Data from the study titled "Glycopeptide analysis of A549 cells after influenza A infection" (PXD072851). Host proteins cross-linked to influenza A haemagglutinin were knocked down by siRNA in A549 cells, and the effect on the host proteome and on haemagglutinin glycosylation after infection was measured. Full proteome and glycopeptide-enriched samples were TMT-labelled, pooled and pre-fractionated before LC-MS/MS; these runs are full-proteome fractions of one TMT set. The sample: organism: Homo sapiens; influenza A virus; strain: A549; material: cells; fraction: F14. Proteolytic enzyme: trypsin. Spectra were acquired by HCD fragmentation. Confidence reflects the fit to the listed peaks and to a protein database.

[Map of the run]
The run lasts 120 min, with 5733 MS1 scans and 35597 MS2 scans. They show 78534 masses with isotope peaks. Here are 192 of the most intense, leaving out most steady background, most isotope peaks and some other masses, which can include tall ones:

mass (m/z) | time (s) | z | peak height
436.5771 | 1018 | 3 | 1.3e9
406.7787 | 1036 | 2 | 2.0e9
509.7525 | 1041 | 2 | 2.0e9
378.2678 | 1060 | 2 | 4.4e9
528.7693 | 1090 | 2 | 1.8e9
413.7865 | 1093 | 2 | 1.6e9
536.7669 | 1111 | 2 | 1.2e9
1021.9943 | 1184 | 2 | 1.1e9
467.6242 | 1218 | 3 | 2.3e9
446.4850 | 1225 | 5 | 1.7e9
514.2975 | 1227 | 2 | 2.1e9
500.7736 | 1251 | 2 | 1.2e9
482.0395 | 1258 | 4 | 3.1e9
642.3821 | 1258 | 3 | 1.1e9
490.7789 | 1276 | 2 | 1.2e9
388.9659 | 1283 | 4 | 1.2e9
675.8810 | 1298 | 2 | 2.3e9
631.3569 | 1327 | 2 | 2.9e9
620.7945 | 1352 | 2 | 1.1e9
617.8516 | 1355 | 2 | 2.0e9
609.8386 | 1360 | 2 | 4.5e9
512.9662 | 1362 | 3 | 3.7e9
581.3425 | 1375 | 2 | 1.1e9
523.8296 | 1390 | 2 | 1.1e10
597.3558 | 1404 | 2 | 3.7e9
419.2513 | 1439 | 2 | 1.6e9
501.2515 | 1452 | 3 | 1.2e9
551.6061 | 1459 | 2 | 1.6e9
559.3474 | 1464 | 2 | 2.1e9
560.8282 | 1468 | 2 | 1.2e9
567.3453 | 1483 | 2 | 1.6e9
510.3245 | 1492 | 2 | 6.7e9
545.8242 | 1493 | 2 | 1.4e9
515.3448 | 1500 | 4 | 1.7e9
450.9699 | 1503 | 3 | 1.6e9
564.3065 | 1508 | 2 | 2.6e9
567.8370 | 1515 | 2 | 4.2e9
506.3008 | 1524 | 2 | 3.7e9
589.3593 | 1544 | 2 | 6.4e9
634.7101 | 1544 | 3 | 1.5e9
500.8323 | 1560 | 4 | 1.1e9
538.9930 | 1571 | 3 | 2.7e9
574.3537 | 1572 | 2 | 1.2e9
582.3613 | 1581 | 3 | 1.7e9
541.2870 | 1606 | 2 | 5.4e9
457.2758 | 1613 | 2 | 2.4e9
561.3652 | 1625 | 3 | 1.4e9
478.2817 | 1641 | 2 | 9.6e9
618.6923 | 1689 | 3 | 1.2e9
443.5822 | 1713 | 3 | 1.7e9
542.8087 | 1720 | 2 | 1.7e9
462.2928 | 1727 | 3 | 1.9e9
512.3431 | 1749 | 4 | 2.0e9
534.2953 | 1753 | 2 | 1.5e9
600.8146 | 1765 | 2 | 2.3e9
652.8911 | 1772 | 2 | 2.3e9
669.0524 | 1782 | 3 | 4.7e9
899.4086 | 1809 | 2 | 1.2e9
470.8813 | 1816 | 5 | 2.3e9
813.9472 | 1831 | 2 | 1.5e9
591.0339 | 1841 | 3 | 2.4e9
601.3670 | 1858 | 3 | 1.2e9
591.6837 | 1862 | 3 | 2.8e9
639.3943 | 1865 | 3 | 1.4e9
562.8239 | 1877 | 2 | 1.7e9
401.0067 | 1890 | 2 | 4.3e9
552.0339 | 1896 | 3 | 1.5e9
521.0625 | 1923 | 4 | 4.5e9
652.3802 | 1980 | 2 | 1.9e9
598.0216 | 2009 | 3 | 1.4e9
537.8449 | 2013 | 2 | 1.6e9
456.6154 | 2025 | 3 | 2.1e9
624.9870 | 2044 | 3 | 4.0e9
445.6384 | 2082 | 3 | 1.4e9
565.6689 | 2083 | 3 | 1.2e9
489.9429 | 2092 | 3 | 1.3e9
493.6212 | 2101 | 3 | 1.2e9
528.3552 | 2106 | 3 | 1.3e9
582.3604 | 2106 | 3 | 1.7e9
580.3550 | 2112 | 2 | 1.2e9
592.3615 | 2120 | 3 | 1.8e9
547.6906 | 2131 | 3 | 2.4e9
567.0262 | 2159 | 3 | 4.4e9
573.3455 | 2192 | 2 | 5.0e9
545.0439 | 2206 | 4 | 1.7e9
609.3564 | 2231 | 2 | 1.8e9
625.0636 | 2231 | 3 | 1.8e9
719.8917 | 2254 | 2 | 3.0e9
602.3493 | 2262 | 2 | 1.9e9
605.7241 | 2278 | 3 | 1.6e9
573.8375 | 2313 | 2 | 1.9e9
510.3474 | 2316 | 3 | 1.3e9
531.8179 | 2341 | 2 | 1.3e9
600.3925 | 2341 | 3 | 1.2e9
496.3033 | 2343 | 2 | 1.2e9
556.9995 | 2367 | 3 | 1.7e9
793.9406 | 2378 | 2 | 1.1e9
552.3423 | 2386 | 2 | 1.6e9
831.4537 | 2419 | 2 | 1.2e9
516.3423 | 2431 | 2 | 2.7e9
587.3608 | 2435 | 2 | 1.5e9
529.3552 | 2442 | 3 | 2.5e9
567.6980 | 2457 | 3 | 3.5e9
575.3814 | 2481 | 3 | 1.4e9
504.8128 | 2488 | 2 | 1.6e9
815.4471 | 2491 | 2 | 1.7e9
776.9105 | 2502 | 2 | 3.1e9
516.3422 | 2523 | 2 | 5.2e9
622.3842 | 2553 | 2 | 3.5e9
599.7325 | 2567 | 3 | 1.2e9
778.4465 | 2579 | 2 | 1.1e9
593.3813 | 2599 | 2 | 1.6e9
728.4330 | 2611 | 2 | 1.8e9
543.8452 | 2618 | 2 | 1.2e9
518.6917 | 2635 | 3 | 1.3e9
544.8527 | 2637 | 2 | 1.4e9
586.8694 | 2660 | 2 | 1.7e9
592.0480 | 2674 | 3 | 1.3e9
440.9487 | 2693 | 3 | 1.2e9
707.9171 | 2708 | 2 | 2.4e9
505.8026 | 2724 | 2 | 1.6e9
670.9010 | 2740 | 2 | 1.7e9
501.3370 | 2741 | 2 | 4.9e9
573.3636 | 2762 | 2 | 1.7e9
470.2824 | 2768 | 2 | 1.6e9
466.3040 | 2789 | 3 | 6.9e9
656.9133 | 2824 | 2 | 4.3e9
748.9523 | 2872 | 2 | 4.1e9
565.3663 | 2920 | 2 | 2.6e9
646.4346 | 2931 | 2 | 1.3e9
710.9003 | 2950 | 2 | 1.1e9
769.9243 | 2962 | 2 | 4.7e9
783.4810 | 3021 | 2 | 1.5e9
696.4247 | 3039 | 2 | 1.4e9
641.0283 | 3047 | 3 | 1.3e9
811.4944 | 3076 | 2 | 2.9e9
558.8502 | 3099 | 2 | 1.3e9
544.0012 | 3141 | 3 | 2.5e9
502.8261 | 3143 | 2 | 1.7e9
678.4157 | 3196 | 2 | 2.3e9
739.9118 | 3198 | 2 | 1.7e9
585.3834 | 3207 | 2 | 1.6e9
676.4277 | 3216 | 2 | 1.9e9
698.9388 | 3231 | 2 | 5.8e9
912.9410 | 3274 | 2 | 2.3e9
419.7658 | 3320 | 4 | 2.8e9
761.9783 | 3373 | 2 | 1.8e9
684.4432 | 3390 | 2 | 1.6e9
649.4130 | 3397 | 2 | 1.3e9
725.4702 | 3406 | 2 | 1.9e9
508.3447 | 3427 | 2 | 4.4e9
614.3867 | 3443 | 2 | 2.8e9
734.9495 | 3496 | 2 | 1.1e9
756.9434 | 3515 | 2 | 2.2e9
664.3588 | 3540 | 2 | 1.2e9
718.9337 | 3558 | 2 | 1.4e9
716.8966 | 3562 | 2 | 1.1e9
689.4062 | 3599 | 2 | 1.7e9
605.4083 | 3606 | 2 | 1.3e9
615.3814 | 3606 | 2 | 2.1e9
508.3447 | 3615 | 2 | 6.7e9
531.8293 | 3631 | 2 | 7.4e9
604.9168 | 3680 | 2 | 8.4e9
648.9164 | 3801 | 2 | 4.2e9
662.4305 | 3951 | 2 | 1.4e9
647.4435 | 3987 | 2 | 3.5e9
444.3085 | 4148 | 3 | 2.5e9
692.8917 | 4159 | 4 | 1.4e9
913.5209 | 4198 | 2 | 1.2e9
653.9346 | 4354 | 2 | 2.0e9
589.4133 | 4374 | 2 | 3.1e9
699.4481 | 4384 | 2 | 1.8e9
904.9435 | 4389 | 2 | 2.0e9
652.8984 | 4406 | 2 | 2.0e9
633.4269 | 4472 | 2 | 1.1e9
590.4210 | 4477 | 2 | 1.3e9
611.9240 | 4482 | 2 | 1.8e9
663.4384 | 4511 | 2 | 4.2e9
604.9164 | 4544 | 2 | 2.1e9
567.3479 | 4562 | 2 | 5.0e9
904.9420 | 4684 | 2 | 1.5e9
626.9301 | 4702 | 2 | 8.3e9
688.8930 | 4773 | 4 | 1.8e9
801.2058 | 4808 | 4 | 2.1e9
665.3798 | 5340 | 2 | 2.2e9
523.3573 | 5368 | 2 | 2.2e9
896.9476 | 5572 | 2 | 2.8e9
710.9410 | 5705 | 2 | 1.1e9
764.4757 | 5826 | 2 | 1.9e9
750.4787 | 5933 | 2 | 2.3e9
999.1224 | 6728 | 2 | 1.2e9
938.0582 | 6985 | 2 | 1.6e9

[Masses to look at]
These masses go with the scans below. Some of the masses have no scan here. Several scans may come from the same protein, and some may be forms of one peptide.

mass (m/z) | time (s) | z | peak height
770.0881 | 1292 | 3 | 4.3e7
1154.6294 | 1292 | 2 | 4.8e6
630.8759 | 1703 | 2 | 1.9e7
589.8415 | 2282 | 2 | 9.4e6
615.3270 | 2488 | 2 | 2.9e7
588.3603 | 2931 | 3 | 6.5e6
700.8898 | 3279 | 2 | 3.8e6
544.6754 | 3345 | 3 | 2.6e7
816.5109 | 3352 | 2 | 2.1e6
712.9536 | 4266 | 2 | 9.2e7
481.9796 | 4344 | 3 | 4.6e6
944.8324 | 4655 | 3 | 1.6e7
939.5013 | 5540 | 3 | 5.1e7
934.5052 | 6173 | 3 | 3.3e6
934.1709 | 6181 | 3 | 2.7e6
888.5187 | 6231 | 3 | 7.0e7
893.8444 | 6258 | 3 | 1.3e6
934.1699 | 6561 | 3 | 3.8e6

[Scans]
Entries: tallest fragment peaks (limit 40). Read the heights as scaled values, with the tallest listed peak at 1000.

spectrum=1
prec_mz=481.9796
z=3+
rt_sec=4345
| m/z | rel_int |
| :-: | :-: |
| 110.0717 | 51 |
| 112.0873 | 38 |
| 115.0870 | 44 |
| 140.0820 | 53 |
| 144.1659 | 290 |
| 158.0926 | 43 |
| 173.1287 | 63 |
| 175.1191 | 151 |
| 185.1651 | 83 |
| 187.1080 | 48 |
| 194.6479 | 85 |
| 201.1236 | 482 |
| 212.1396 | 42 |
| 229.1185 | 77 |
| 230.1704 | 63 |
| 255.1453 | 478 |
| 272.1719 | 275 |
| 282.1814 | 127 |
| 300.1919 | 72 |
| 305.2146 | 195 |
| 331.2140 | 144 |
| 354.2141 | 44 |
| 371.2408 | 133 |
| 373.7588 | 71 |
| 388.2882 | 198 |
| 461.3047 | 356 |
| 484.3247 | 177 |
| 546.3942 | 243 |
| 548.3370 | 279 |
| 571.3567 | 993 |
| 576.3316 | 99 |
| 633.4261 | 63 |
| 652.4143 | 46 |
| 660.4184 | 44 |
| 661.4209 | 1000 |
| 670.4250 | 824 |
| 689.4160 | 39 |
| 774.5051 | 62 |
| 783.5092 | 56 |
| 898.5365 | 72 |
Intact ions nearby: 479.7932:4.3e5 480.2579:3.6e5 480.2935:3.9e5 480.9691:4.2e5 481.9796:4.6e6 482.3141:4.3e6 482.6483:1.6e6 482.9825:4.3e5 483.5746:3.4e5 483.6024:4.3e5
Marked peaks:
112.0873	immonium R-NH3
158.0926	y1-NH3
173.1287	int. SL-CO
175.1191	y1
187.1080	int. VS
201.1236	int. SL
229.1185	int. DI
255.1453	y2-NH3
272.1719	y2
282.1814	int. IVS-H2O
300.1919	int. IVS
305.2146	cleaved tag
331.2140	b3 2+
354.2141	y3-NH3
371.2408	y3
484.3247	y4
546.3942	b2
548.3370	int. K(+304.21)D
571.3567	y5
633.4261	a3
652.4143	y6-H2O
661.4209	b3
670.4250	y6
774.5051	b4
783.5092	y7
898.5365	y8
Rank 1: LK(+304.21)DIVSLVPR (0.99)
From: Fatty acid CoA ligase Acsl3 (ACSL3, O95573)

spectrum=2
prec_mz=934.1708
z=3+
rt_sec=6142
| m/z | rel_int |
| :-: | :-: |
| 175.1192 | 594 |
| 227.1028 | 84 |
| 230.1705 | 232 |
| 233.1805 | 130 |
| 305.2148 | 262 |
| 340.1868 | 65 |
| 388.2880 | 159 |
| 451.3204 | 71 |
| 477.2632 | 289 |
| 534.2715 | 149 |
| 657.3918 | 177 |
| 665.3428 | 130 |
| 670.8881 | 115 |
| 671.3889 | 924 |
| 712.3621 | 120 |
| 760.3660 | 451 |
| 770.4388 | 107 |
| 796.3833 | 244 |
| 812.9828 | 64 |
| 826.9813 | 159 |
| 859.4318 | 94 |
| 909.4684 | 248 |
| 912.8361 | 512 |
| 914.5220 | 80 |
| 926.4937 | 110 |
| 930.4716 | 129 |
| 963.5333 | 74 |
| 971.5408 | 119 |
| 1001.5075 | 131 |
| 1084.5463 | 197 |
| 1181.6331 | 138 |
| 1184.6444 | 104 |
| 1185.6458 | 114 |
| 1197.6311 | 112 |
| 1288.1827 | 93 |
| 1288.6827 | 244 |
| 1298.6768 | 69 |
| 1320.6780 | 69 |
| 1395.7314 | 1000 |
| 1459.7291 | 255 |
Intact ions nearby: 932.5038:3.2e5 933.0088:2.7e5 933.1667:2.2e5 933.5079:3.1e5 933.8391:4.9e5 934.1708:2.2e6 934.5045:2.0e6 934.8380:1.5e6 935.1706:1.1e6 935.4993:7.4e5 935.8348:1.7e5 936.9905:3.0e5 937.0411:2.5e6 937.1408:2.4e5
Marked peaks:
175.1192	y1
227.1028	int. PE
305.2148	cleaved tag
340.1868	int. PEI
477.2632	b2
534.2715	y4
665.3428	b4
671.3889	b7 2+
760.3660	y6
770.4388	b9 2+
796.3833	b5
826.9813	b10 2+
859.4318	y7
909.4684	b6
912.8361	precursor-CH4SO 3+
930.4716	y8
971.5408	b13 2+
1001.5075	y9
1084.5463	y10-CH4SO
1197.6311	y11-CH4SO
1298.6768	y12-CH4SO
1395.7314	y13-CH4SO
1459.7291	y13
Rank 1: (+304.21)-GDTSMLK(+304.21)PTLM(+15.99)AAVPEIMDR (0.99)
From: Fatty acid CoA ligase Acsl3 (ACSL3, O95573)

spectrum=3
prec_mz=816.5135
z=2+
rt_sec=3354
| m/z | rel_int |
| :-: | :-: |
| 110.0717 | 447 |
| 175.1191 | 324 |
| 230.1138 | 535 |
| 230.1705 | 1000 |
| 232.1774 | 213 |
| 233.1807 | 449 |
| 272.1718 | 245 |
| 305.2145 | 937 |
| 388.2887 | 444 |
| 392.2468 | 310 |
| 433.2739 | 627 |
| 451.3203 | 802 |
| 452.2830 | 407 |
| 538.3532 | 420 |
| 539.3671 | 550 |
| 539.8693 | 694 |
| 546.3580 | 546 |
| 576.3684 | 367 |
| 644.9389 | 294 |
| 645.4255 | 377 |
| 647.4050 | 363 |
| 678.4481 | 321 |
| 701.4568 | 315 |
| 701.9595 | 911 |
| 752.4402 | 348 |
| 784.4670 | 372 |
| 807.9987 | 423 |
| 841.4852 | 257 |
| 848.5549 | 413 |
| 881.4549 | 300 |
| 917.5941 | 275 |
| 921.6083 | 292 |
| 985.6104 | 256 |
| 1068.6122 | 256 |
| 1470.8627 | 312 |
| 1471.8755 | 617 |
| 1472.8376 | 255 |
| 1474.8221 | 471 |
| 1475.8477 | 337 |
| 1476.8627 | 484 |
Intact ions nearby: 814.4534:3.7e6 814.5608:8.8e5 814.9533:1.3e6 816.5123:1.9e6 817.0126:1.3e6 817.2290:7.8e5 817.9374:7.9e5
Marked peaks:
110.0717	immonium H
305.2145	cleaved tag
451.3203	y1
576.3684	b3
647.4050	b4
678.4481	y3
784.4670	b5
807.9987	precursor-NH3 2+
841.4852	b6
848.5549	y5
985.6104	y6
1068.6122	b8
Rank 1: (+304.21)-GLTAHGINIK(+304.21) (0.90)
From: Probable cysteine--tRNA ligase, mitochondrial (CARS2, Q9HA77)

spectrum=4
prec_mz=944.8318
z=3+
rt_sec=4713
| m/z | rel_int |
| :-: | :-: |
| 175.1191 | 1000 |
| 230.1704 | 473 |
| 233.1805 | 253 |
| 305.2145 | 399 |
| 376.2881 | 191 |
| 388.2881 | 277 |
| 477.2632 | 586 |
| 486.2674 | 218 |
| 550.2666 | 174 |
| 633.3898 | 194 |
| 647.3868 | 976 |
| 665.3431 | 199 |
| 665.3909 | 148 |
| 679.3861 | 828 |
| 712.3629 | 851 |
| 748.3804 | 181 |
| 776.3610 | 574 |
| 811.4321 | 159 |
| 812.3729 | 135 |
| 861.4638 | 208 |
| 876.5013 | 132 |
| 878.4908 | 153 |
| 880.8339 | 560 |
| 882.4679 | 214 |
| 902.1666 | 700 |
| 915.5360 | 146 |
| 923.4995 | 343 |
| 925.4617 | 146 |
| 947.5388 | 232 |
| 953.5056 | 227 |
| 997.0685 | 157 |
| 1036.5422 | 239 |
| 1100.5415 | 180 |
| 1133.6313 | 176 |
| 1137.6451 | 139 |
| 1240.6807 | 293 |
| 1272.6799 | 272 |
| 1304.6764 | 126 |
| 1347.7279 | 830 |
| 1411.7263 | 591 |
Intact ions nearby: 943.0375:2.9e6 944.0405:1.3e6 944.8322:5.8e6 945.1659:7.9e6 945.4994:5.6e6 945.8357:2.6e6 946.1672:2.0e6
Marked peaks:
175.1191	y1
305.2145	cleaved tag
477.2632	b2
486.2674	y4-CH4SO
550.2666	y4
665.3431	b4
712.3629	y6-CH4SO
776.3610	y6
811.4321	y7-CH4SO
882.4679	y8-CH4SO
923.4995	precursor-CH4SO 3+
953.5056	y14-H2O 2+
Rank 1: (+304.21)-GDTSMLK(+304.21)PTLM(+31.99)AAVPEIM(+15.99)DR (0.25); else (+304.21)-GDTSM(+31.99)LK(+304.21)PTLMAAVPEIM(+15.99)DR (0.15)
The site of the modification is ambiguous.
From: Fatty acid CoA ligase Acsl3 (ACSL3, O95573), if the peptide is right

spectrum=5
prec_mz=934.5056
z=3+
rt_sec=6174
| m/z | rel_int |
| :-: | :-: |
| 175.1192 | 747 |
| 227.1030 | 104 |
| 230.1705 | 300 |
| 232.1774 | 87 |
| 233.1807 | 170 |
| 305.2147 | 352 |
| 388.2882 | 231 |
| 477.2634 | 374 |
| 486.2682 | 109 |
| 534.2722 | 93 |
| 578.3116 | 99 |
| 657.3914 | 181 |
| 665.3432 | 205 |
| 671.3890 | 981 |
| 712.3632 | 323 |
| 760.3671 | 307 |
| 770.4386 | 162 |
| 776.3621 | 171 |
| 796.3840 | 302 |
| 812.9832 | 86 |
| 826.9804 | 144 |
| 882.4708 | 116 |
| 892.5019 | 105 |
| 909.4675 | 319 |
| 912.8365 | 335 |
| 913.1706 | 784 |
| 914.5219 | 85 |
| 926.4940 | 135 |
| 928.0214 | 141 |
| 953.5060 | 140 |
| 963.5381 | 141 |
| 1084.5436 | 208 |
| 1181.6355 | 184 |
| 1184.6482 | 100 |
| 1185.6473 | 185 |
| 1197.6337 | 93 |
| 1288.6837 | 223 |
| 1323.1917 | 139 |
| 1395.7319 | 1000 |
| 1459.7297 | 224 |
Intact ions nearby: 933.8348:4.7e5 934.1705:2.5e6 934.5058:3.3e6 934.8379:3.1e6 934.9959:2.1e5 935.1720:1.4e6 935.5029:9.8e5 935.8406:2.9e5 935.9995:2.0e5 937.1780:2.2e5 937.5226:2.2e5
Marked peaks:
175.1192	y1
227.1030	int. PE
305.2147	cleaved tag
477.2634	b2
486.2682	y4-CH4SO
578.3116	b3
665.3432	b4
671.3890	b7 2+
712.3632	y6-CH4SO
770.4386	b9 2+
776.3621	y6
796.3840	b5
826.9804	b10 2+
882.4708	y8-CH4SO
892.5019	b11 2+
909.4675	b6
912.8365	precursor-CH4SO 3+
913.1706	precursor-CH4SO 3+ M+1
928.0214	b12 2+
953.5060	y9-CH4SO
963.5381	b13 2+
1084.5436	y10-CH4SO
1197.6337	y11-CH4SO
1395.7319	y13-CH4SO
1459.7297	y13
Rank 1: (+304.21)-GDTSMLK(+304.21)PTLMAAVPEIM(+15.99)DR selected as M+1 (0.85); else (+304.21)-GDTSMLK(+304.21)PTLMAAVP(+15.99)EIMDR selected as M+1 (0.05); else (+304.21)-GDTSMLK(+304.21)PTLM(+15.99)AAVPEIMDR selected as M+1 (0.05)
The site of the modification is ambiguous.
From: Fatty acid CoA ligase Acsl3 (ACSL3, O95573)

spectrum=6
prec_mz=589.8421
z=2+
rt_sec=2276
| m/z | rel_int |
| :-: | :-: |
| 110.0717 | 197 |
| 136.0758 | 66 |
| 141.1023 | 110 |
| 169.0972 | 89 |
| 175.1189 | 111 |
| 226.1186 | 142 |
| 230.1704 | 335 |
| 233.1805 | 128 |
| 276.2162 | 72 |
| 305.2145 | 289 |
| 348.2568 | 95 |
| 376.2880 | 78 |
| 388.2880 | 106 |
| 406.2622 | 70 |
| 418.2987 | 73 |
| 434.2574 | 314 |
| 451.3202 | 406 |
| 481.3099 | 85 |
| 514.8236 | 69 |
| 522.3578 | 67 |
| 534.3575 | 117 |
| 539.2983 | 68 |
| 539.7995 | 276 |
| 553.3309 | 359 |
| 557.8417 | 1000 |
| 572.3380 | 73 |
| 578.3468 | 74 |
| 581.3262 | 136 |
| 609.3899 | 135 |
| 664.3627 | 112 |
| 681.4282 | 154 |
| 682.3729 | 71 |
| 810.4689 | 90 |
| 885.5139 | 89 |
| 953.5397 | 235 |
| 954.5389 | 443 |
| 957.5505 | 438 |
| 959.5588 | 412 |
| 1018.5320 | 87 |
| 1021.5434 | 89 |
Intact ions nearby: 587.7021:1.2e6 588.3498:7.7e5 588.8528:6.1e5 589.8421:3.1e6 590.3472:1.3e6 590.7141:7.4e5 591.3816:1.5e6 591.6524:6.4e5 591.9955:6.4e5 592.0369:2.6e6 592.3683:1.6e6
Marked peaks: no ion series assigned
Rank 1: unassigned

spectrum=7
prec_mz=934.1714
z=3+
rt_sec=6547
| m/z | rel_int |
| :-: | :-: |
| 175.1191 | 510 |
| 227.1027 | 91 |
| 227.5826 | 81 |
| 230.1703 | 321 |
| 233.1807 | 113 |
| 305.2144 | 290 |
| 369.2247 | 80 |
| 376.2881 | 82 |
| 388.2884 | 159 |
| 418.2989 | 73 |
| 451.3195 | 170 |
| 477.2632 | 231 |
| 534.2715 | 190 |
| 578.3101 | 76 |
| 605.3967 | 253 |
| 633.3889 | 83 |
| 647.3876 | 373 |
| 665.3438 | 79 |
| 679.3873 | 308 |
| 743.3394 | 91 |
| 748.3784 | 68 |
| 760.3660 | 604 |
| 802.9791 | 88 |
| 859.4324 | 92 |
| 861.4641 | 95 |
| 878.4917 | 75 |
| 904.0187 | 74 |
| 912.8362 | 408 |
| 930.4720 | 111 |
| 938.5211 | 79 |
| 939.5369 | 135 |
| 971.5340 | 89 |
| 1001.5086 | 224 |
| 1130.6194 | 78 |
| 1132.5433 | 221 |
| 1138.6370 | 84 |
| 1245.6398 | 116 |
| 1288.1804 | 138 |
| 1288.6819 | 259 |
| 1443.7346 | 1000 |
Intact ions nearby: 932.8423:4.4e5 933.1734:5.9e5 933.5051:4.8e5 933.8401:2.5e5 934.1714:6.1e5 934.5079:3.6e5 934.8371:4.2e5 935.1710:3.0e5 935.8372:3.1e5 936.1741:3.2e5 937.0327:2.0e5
The same precursor as scan 2, but 7 min later. A modification may sit on another residue here, which would move the fragments between the two sites. Recurring here: that scan's b4, b13 2+, y1, y4, y6, y7, y8 and y9.
Marked peaks:
175.1191	y1
227.1027	int. PE
305.2144	cleaved tag
477.2632	b2
534.2715	y4
578.3101	b3
665.3438	b4
679.3873	b7 2+
743.3394	y6-NH3
748.3784	b5-CH4SO
760.3660	y6
859.4324	y7
861.4641	b6-CH4SO
912.8362	precursor-CH4SO 3+
930.4720	y8
938.5211	y14 2+
971.5340	b13 2+
1001.5086	y9
1132.5433	y10
1245.6398	y11
1443.7346	y13
Rank 1: (+304.21)-GDTSM(+15.99)LK(+304.21)PTLMAAVPEIMDR (0.99)
From: Fatty acid CoA ligase Acsl3 (ACSL3, O95573)

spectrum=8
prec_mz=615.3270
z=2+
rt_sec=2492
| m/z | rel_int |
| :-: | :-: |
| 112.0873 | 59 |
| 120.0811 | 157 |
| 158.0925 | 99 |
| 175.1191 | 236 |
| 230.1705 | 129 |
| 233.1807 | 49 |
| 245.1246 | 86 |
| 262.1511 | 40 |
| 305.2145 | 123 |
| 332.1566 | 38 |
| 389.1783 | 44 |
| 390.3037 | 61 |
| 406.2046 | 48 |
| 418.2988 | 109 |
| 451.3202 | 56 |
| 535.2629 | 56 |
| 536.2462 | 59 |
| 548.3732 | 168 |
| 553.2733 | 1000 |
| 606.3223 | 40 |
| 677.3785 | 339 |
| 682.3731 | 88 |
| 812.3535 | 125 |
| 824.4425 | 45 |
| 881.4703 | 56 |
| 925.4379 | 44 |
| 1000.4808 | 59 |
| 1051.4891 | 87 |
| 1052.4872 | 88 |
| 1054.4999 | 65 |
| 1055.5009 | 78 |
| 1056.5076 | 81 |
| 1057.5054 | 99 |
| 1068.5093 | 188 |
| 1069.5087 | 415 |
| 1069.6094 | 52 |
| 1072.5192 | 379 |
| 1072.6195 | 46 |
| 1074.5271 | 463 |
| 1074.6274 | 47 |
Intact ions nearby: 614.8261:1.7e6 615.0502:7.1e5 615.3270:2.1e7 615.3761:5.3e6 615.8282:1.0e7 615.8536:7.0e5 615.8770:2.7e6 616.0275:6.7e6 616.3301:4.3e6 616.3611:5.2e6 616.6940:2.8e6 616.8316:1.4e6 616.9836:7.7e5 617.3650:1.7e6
Marked peaks:
112.0873	immonium R-NH3
120.0811	immonium F
158.0925	y1-NH3
175.1191	y1
245.1246	y2-NH3
262.1511	y2
305.2145	cleaved tag
332.1566	y3-NH3
389.1783	y4-NH3
390.3037	a1
406.2046	y4
418.2988	b1
535.2629	y5-H2O
536.2462	y5-NH3
553.2733	y5
606.3223	precursor-H2O 2+
677.3785	b4
812.3535	y8
824.4425	b5
881.4703	b6
Rank 1: (+304.21)-LGSDFGSSR (0.99)
From: Isoform 2 of Interferon regulatory factor 2-binding protein 2 (IRF2BP2, Q7Z5L9-2) (or a close relative)

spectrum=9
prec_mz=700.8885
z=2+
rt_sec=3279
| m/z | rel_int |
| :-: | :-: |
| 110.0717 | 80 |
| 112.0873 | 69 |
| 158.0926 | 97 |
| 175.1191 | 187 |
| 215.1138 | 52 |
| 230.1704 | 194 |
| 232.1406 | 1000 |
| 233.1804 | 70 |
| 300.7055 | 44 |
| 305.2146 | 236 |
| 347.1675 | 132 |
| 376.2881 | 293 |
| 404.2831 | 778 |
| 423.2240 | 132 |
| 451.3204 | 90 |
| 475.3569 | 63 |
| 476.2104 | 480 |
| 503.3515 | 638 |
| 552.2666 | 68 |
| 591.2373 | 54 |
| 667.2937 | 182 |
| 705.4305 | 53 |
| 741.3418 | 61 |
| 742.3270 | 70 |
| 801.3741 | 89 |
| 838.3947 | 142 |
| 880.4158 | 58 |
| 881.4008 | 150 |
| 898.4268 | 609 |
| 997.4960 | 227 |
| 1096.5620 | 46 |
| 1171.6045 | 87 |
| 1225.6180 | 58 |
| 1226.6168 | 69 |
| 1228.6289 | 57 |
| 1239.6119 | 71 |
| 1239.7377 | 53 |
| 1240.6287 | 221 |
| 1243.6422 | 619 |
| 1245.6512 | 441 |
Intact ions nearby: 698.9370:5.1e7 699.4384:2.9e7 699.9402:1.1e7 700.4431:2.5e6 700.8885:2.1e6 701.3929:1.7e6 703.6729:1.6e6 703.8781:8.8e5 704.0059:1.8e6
Marked peaks:
112.0873	immonium R-NH3
158.0926	y1-NH3
175.1191	y1
215.1138	y2-NH3
232.1406	y2
305.2146	cleaved tag
347.1675	y3
376.2881	a1
404.2831	b1
423.2240	int. PPLD
475.3569	a2
476.2104	y4
503.3515	b2
552.2666	int. PPLDE
591.2373	y5
667.2937	int. PPLDED
801.3741	y7
880.4158	y8-H2O
881.4008	y8-NH3
898.4268	y8
997.4960	y9
Rank 1: (+304.21)-VVPPLDEDGR (0.99)
From: Cyclin-dependent kinase 2 (CDK2, P24941)

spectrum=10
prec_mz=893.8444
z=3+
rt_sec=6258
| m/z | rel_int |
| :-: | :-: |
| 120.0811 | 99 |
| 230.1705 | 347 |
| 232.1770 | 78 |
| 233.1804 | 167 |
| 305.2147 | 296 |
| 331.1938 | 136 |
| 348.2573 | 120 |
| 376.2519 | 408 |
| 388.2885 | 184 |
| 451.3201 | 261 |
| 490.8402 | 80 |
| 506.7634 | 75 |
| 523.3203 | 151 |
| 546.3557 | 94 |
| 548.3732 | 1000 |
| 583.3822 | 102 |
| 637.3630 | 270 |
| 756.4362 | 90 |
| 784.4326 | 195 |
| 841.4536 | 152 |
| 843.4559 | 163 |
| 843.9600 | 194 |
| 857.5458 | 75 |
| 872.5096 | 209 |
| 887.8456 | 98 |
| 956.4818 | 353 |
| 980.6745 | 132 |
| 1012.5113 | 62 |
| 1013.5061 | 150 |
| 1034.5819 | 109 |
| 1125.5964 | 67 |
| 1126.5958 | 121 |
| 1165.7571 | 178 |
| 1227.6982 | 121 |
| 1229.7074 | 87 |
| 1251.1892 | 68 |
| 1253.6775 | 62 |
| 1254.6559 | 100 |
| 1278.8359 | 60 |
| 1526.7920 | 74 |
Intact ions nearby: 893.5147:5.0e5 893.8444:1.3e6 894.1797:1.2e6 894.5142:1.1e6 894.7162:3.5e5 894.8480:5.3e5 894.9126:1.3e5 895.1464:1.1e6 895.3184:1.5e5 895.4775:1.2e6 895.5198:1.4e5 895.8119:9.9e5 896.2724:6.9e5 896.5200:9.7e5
Marked peaks:
120.0811	immonium F
305.2147	cleaved tag
348.2573	a1
376.2519	b1
451.3201	y1
490.8402	y3 2+
523.3203	b2
546.3557	y4-NH3 2+
548.3732	y2
583.3822	y5 2+
637.3630	b3
756.4362	a4
784.4326	b4
841.4536	b5
872.5096	precursor-CH4SO 3+
887.8456	precursor-H2O 3+
956.4818	b6
980.6745	y3
1013.5061	b7
1126.5958	b8
1165.7571	y5
1254.6559	b9
1278.8359	y6
Rank 1: (+304.21)-AFNFGN(+0.98)GLQM(+15.99)LGQK(+304.21)PK(+304.21) (0.95)
From: Fatty acid CoA ligase Acsl3 (ACSL3, O95573)

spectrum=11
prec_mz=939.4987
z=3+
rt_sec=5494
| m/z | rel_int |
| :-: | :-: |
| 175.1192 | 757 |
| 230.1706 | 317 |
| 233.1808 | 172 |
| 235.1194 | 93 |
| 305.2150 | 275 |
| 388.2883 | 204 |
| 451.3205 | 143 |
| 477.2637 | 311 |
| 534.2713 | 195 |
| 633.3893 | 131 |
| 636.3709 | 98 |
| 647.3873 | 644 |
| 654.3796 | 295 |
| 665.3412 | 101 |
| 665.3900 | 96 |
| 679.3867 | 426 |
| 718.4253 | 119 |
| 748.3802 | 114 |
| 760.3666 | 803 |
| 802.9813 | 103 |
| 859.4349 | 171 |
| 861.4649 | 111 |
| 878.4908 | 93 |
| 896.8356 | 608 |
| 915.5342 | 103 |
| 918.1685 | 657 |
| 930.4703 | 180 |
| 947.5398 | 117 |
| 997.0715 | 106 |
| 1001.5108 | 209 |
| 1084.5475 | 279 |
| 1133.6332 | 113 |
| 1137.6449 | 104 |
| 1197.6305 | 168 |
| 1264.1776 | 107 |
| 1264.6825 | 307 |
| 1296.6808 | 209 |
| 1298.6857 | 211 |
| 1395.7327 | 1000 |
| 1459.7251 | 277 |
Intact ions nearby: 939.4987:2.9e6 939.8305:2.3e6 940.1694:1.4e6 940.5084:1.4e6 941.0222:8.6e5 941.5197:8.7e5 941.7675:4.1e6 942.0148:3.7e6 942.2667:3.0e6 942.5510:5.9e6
Relative to scan 7, this peptide measures about 15.98 Da heavier. Recurring here: that scan's b4, b7 2+, y1, y4, y6, y7, y8 and y9. Shifted by that mass: scan 7's y13 to 1459.7251.
Marked peaks:
175.1192	y1
305.2150	cleaved tag
477.2637	b2
534.2713	y4
665.3412	b4
679.3867	b7 2+
748.3802	b5-CH4SO
760.3666	y6
859.4349	y7
861.4649	b6-CH4SO
918.1685	precursor-CH4SO 3+
930.4703	y8
1001.5108	y9
1084.5475	y10-CH4SO
1197.6305	y11-CH4SO
1264.1776	b18 2+
1264.6825	b18 2+ M+1
1298.6857	y12-CH4SO
1395.7327	y13-CH4SO
1459.7251	y13
Rank 1: (+304.21)-GDTSM(+15.99)LK(+304.21)PTLM(+15.99)AAVPEIMDR (0.99)
From: Fatty acid CoA ligase Acsl3 (ACSL3, O95573)

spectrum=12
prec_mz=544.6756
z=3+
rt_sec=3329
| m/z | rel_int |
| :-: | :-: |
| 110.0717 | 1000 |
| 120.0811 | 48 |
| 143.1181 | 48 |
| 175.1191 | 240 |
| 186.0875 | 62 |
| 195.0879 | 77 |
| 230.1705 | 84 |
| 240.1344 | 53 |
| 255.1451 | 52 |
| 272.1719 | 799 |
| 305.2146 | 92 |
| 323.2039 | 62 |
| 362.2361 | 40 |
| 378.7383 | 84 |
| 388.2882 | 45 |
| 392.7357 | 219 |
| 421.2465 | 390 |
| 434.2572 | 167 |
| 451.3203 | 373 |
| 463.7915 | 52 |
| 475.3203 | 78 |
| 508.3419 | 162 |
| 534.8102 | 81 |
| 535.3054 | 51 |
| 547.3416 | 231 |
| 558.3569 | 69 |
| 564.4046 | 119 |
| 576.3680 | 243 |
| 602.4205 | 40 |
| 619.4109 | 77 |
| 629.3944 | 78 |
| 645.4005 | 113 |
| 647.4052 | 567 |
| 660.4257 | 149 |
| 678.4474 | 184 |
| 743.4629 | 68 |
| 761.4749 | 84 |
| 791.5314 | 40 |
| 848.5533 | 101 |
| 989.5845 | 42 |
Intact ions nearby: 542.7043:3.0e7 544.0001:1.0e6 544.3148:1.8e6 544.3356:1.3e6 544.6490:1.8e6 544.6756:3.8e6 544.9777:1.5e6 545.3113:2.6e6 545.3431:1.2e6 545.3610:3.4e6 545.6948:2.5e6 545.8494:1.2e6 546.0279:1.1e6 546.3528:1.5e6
Same neutral mass as scan 3, at another charge and at about the same time. Shared peaks include scan 3's b3, b4, y1, y3 and y5.
Marked peaks:
110.0717	immonium H
195.0879	int. HG
305.2146	cleaved tag
362.2361	b1
392.7357	b5 2+
421.2465	b6 2+
451.3203	y1
475.3203	b2
534.8102	b8 2+
558.3569	b3-H2O
564.4046	y2
576.3680	b3
619.4109	a4
629.3944	b4-H2O
647.4052	b4
678.4474	y3
791.5314	y4
848.5533	y5
Rank 1: (+304.21)-GLTAHGINIK(+304.21) (0.99)
From: Probable cysteine--tRNA ligase, mitochondrial (CARS2, Q9HA77)

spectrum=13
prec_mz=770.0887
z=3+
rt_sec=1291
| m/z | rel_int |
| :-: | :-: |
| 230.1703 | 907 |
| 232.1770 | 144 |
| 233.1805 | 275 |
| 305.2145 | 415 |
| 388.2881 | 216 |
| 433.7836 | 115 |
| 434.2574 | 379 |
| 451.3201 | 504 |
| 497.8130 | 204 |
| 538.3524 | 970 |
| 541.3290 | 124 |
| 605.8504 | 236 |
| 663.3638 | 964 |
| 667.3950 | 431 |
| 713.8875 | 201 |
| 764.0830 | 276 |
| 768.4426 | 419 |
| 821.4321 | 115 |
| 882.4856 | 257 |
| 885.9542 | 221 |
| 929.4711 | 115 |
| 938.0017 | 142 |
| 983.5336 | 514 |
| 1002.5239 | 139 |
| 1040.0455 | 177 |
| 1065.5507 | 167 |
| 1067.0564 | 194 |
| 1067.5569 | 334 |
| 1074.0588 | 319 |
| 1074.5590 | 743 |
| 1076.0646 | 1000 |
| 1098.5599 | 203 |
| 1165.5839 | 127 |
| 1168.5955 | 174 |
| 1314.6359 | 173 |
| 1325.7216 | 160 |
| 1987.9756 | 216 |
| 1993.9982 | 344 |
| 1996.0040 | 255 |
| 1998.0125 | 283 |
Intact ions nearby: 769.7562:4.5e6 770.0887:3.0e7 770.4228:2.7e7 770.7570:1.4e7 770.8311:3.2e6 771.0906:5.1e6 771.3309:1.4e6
Marked peaks:
305.2145	cleaved tag
433.7836	b2 2+
434.2574	b1
451.3201	y1
497.8130	b3 2+
538.3524	y2
541.3290	b4 2+
605.8504	b5 2+
663.3638	b6 2+
667.3950	y3
713.8875	b7 2+
764.0830	precursor-H2O 3+
768.4426	y4
821.4321	b9 2+
882.4856	y5
885.9542	b10 2+
929.4711	b11 2+
938.0017	y11 2+
983.5336	y6
1098.5599	y7
1314.6359	y9
1325.7216	b6
Rank 1: (+304.21)-EK(+304.21)QSEDTNTESK(+304.21) (0.99)
From: Luc7-like protein 3 (LUC7L3, O95232)

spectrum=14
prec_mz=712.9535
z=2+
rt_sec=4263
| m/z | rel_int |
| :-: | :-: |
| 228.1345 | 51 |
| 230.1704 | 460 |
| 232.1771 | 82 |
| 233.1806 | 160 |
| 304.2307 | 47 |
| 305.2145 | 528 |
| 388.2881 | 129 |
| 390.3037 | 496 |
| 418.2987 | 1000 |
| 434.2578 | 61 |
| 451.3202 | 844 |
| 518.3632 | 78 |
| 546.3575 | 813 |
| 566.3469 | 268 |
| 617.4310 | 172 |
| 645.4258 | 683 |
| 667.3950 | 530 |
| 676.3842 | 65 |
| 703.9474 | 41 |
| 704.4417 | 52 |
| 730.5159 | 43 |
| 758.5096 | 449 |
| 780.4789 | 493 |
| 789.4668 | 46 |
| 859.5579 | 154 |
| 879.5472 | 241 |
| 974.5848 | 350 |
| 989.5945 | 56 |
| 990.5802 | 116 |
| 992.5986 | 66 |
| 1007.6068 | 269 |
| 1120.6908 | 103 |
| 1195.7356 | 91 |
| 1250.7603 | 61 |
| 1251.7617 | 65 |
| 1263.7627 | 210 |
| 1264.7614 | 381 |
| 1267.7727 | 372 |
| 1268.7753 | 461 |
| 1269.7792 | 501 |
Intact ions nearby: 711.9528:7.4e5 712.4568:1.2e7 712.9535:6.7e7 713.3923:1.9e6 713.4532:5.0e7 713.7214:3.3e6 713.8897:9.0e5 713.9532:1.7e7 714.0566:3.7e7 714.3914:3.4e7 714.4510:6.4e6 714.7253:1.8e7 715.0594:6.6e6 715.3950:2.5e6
Marked peaks:
228.1345	int. QV
305.2145	cleaved tag
390.3037	a1
418.2987	b1
451.3202	y1
518.3632	a2
546.3575	b2
566.3469	y2
617.4310	a3
645.4258	b3
667.3950	y3
703.9474	precursor-H2O 2+
704.4417	precursor-NH3 2+
730.5159	a4
758.5096	b4
780.4789	y4
859.5579	b5
879.5472	y5
974.5848	b6
989.5945	y6-H2O
990.5802	y6-NH3
1007.6068	y6
Rank 1: (+304.21)-IQVLTDK(+304.21) (0.85); else (+304.21)-LQVLTDK(+304.21) (0.15)
Leucine and isoleucine cannot be told apart here.
From: Luc7-like protein 3 (LUC7L3, O95232) (or a close relative)

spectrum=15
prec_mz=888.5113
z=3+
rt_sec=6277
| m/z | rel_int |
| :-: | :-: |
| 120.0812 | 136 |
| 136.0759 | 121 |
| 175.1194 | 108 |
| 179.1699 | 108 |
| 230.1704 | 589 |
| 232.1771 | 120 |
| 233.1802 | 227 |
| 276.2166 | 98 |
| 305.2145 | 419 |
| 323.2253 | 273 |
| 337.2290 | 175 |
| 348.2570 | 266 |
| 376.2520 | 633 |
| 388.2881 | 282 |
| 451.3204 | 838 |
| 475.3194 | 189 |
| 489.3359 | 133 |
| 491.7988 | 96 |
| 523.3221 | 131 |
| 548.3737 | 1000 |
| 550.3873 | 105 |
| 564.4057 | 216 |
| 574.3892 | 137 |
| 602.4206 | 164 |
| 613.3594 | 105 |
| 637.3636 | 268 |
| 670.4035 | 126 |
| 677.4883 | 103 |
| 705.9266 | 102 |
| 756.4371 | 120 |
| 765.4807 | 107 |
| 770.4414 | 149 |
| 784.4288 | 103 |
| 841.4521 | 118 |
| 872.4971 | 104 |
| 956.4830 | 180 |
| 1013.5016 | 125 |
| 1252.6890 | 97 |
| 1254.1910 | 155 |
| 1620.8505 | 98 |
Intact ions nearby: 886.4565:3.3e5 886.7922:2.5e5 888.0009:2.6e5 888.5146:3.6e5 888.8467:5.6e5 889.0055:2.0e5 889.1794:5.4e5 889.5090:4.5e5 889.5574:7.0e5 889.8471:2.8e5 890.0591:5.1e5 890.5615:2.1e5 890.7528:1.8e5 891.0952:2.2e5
Relative to scan 10, this peptide measures about 16.00 Da lighter. Recurring here: scan 10's b2, b3, b4, b5, b6, b7, y1 and y2.
Marked peaks:
120.0812	immonium F
305.2145	cleaved tag
348.2570	a1
376.2520	b1
451.3204	y1
523.3221	b2
548.3737	y2
637.3636	b3
756.4371	a4
784.4288	b4
841.4521	b5
956.4830	b6
1013.5016	b7
Rank 1: (+304.21)-AFNFGN(+0.98)GLQMLGQK(+304.21)PK(+304.21) (0.99)
From: Fatty acid CoA ligase Acsl3 (ACSL3, O95573)

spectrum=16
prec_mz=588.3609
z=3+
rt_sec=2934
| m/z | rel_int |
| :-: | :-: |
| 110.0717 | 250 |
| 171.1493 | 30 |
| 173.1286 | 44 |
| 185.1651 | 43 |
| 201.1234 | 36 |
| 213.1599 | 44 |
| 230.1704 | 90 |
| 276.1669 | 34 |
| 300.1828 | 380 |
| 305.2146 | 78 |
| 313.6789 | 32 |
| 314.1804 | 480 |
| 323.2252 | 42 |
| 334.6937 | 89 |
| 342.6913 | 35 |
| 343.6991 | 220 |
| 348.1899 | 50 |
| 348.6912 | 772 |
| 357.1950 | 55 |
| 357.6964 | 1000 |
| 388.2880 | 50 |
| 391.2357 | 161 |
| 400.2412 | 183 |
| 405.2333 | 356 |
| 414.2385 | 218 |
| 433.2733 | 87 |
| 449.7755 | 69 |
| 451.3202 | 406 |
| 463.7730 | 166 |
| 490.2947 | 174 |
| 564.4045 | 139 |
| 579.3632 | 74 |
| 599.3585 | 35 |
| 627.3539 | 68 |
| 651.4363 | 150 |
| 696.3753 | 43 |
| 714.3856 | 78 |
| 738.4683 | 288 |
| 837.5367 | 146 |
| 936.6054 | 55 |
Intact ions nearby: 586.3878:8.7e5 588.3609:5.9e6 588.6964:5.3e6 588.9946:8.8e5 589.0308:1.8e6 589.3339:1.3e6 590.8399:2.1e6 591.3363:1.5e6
Marked peaks:
110.0717	immonium H
173.1286	int. SI-CO
185.1651	int. IV-CO
201.1234	int. SI
213.1599	int. IV
305.2146	cleaved tag
314.1804	b3 2+
348.6912	b4-H2O 2+
357.6964	b4 2+
405.2333	b5-H2O 2+
414.2385	b5 2+
433.2733	b1
451.3202	y1
463.7730	b6 2+
490.2947	b2
564.4045	y2
599.3585	a3
627.3539	b3
651.4363	y3
696.3753	b4-H2O
714.3856	b4
738.4683	y4
837.5367	y5
936.6054	y6
Rank 1: (+304.21)-QGHSIVVSSLK(+304.21) (0.99)
From: TELO2-interacting protein 1 homolog (TTI1, O43156)

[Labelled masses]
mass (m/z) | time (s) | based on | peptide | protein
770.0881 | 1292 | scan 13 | (+304.21)-EK(+304.21)QSEDTNTESK(+304.21) | LUC7L3
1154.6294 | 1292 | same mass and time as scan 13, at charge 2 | (+304.21)-EK(+304.21)QSEDTNTESK(+304.21) | LUC7L3
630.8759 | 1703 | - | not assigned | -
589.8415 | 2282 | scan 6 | not assigned | -
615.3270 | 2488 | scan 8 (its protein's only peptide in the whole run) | (+304.21)-LGSDFGSSR | IRF2BP2 (or a close relative) (rests on one peptide)
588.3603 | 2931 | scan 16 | (+304.21)-QGHSIVVSSLK(+304.21) | TTI1
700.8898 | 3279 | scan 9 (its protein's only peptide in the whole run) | (+304.21)-VVPPLDEDGR | CDK2 (rests on one peptide)
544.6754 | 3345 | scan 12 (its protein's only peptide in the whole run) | (+304.21)-GLTAHGINIK(+304.21) | CARS2 (rests on one peptide)
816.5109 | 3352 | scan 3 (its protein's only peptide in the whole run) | (+304.21)-GLTAHGINIK(+304.21) | CARS2 (rests on one peptide)
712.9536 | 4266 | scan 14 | (+304.21)-IQVLTDK(+304.21) | LUC7L3 (or a close relative)
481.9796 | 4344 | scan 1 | LK(+304.21)DIVSLVPR | ACSL3
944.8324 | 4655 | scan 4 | (+304.21)-GDTSMLK(+304.21)PTLM(+31.99)AAVPEIM(+15.99)DR (only a guess) | ACSL3, if the peptide is right
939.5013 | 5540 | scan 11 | (+304.21)-GDTSM(+15.99)LK(+304.21)PTLM(+15.99)AAVPEIMDR | ACSL3
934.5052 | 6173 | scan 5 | (+304.21)-GDTSMLK(+304.21)PTLMAAVPEIM(+15.99)DR selected as M+1 (site uncertain) | ACSL3
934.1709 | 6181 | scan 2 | (+304.21)-GDTSMLK(+304.21)PTLM(+15.99)AAVPEIMDR | ACSL3
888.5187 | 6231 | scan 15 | (+304.21)-AFNFGN(+0.98)GLQMLGQK(+304.21)PK(+304.21) | ACSL3
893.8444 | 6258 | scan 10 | (+304.21)-AFNFGN(+0.98)GLQM(+15.99)LGQK(+304.21)PK(+304.21) | ACSL3
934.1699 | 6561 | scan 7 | (+304.21)-GDTSM(+15.99)LK(+304.21)PTLMAAVPEIMDR | ACSL3

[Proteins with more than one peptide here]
- Scans 1, 2, 5, 7, 10, 11 and 15: 3 peptides of Fatty acid CoA ligase Acsl3 (ACSL3, O95573). These scans cover residues 144-159, 221-230 and 370-389 of its 720 residues. Scan 4 may belong here too.
- Scans 13 and 14: 2 peptides of Luc7-like protein 3 (LUC7L3, O95232). These scans cover residues 129-135 and 397-408 of its 432 residues. 1 of the peptides could also come from a close relative.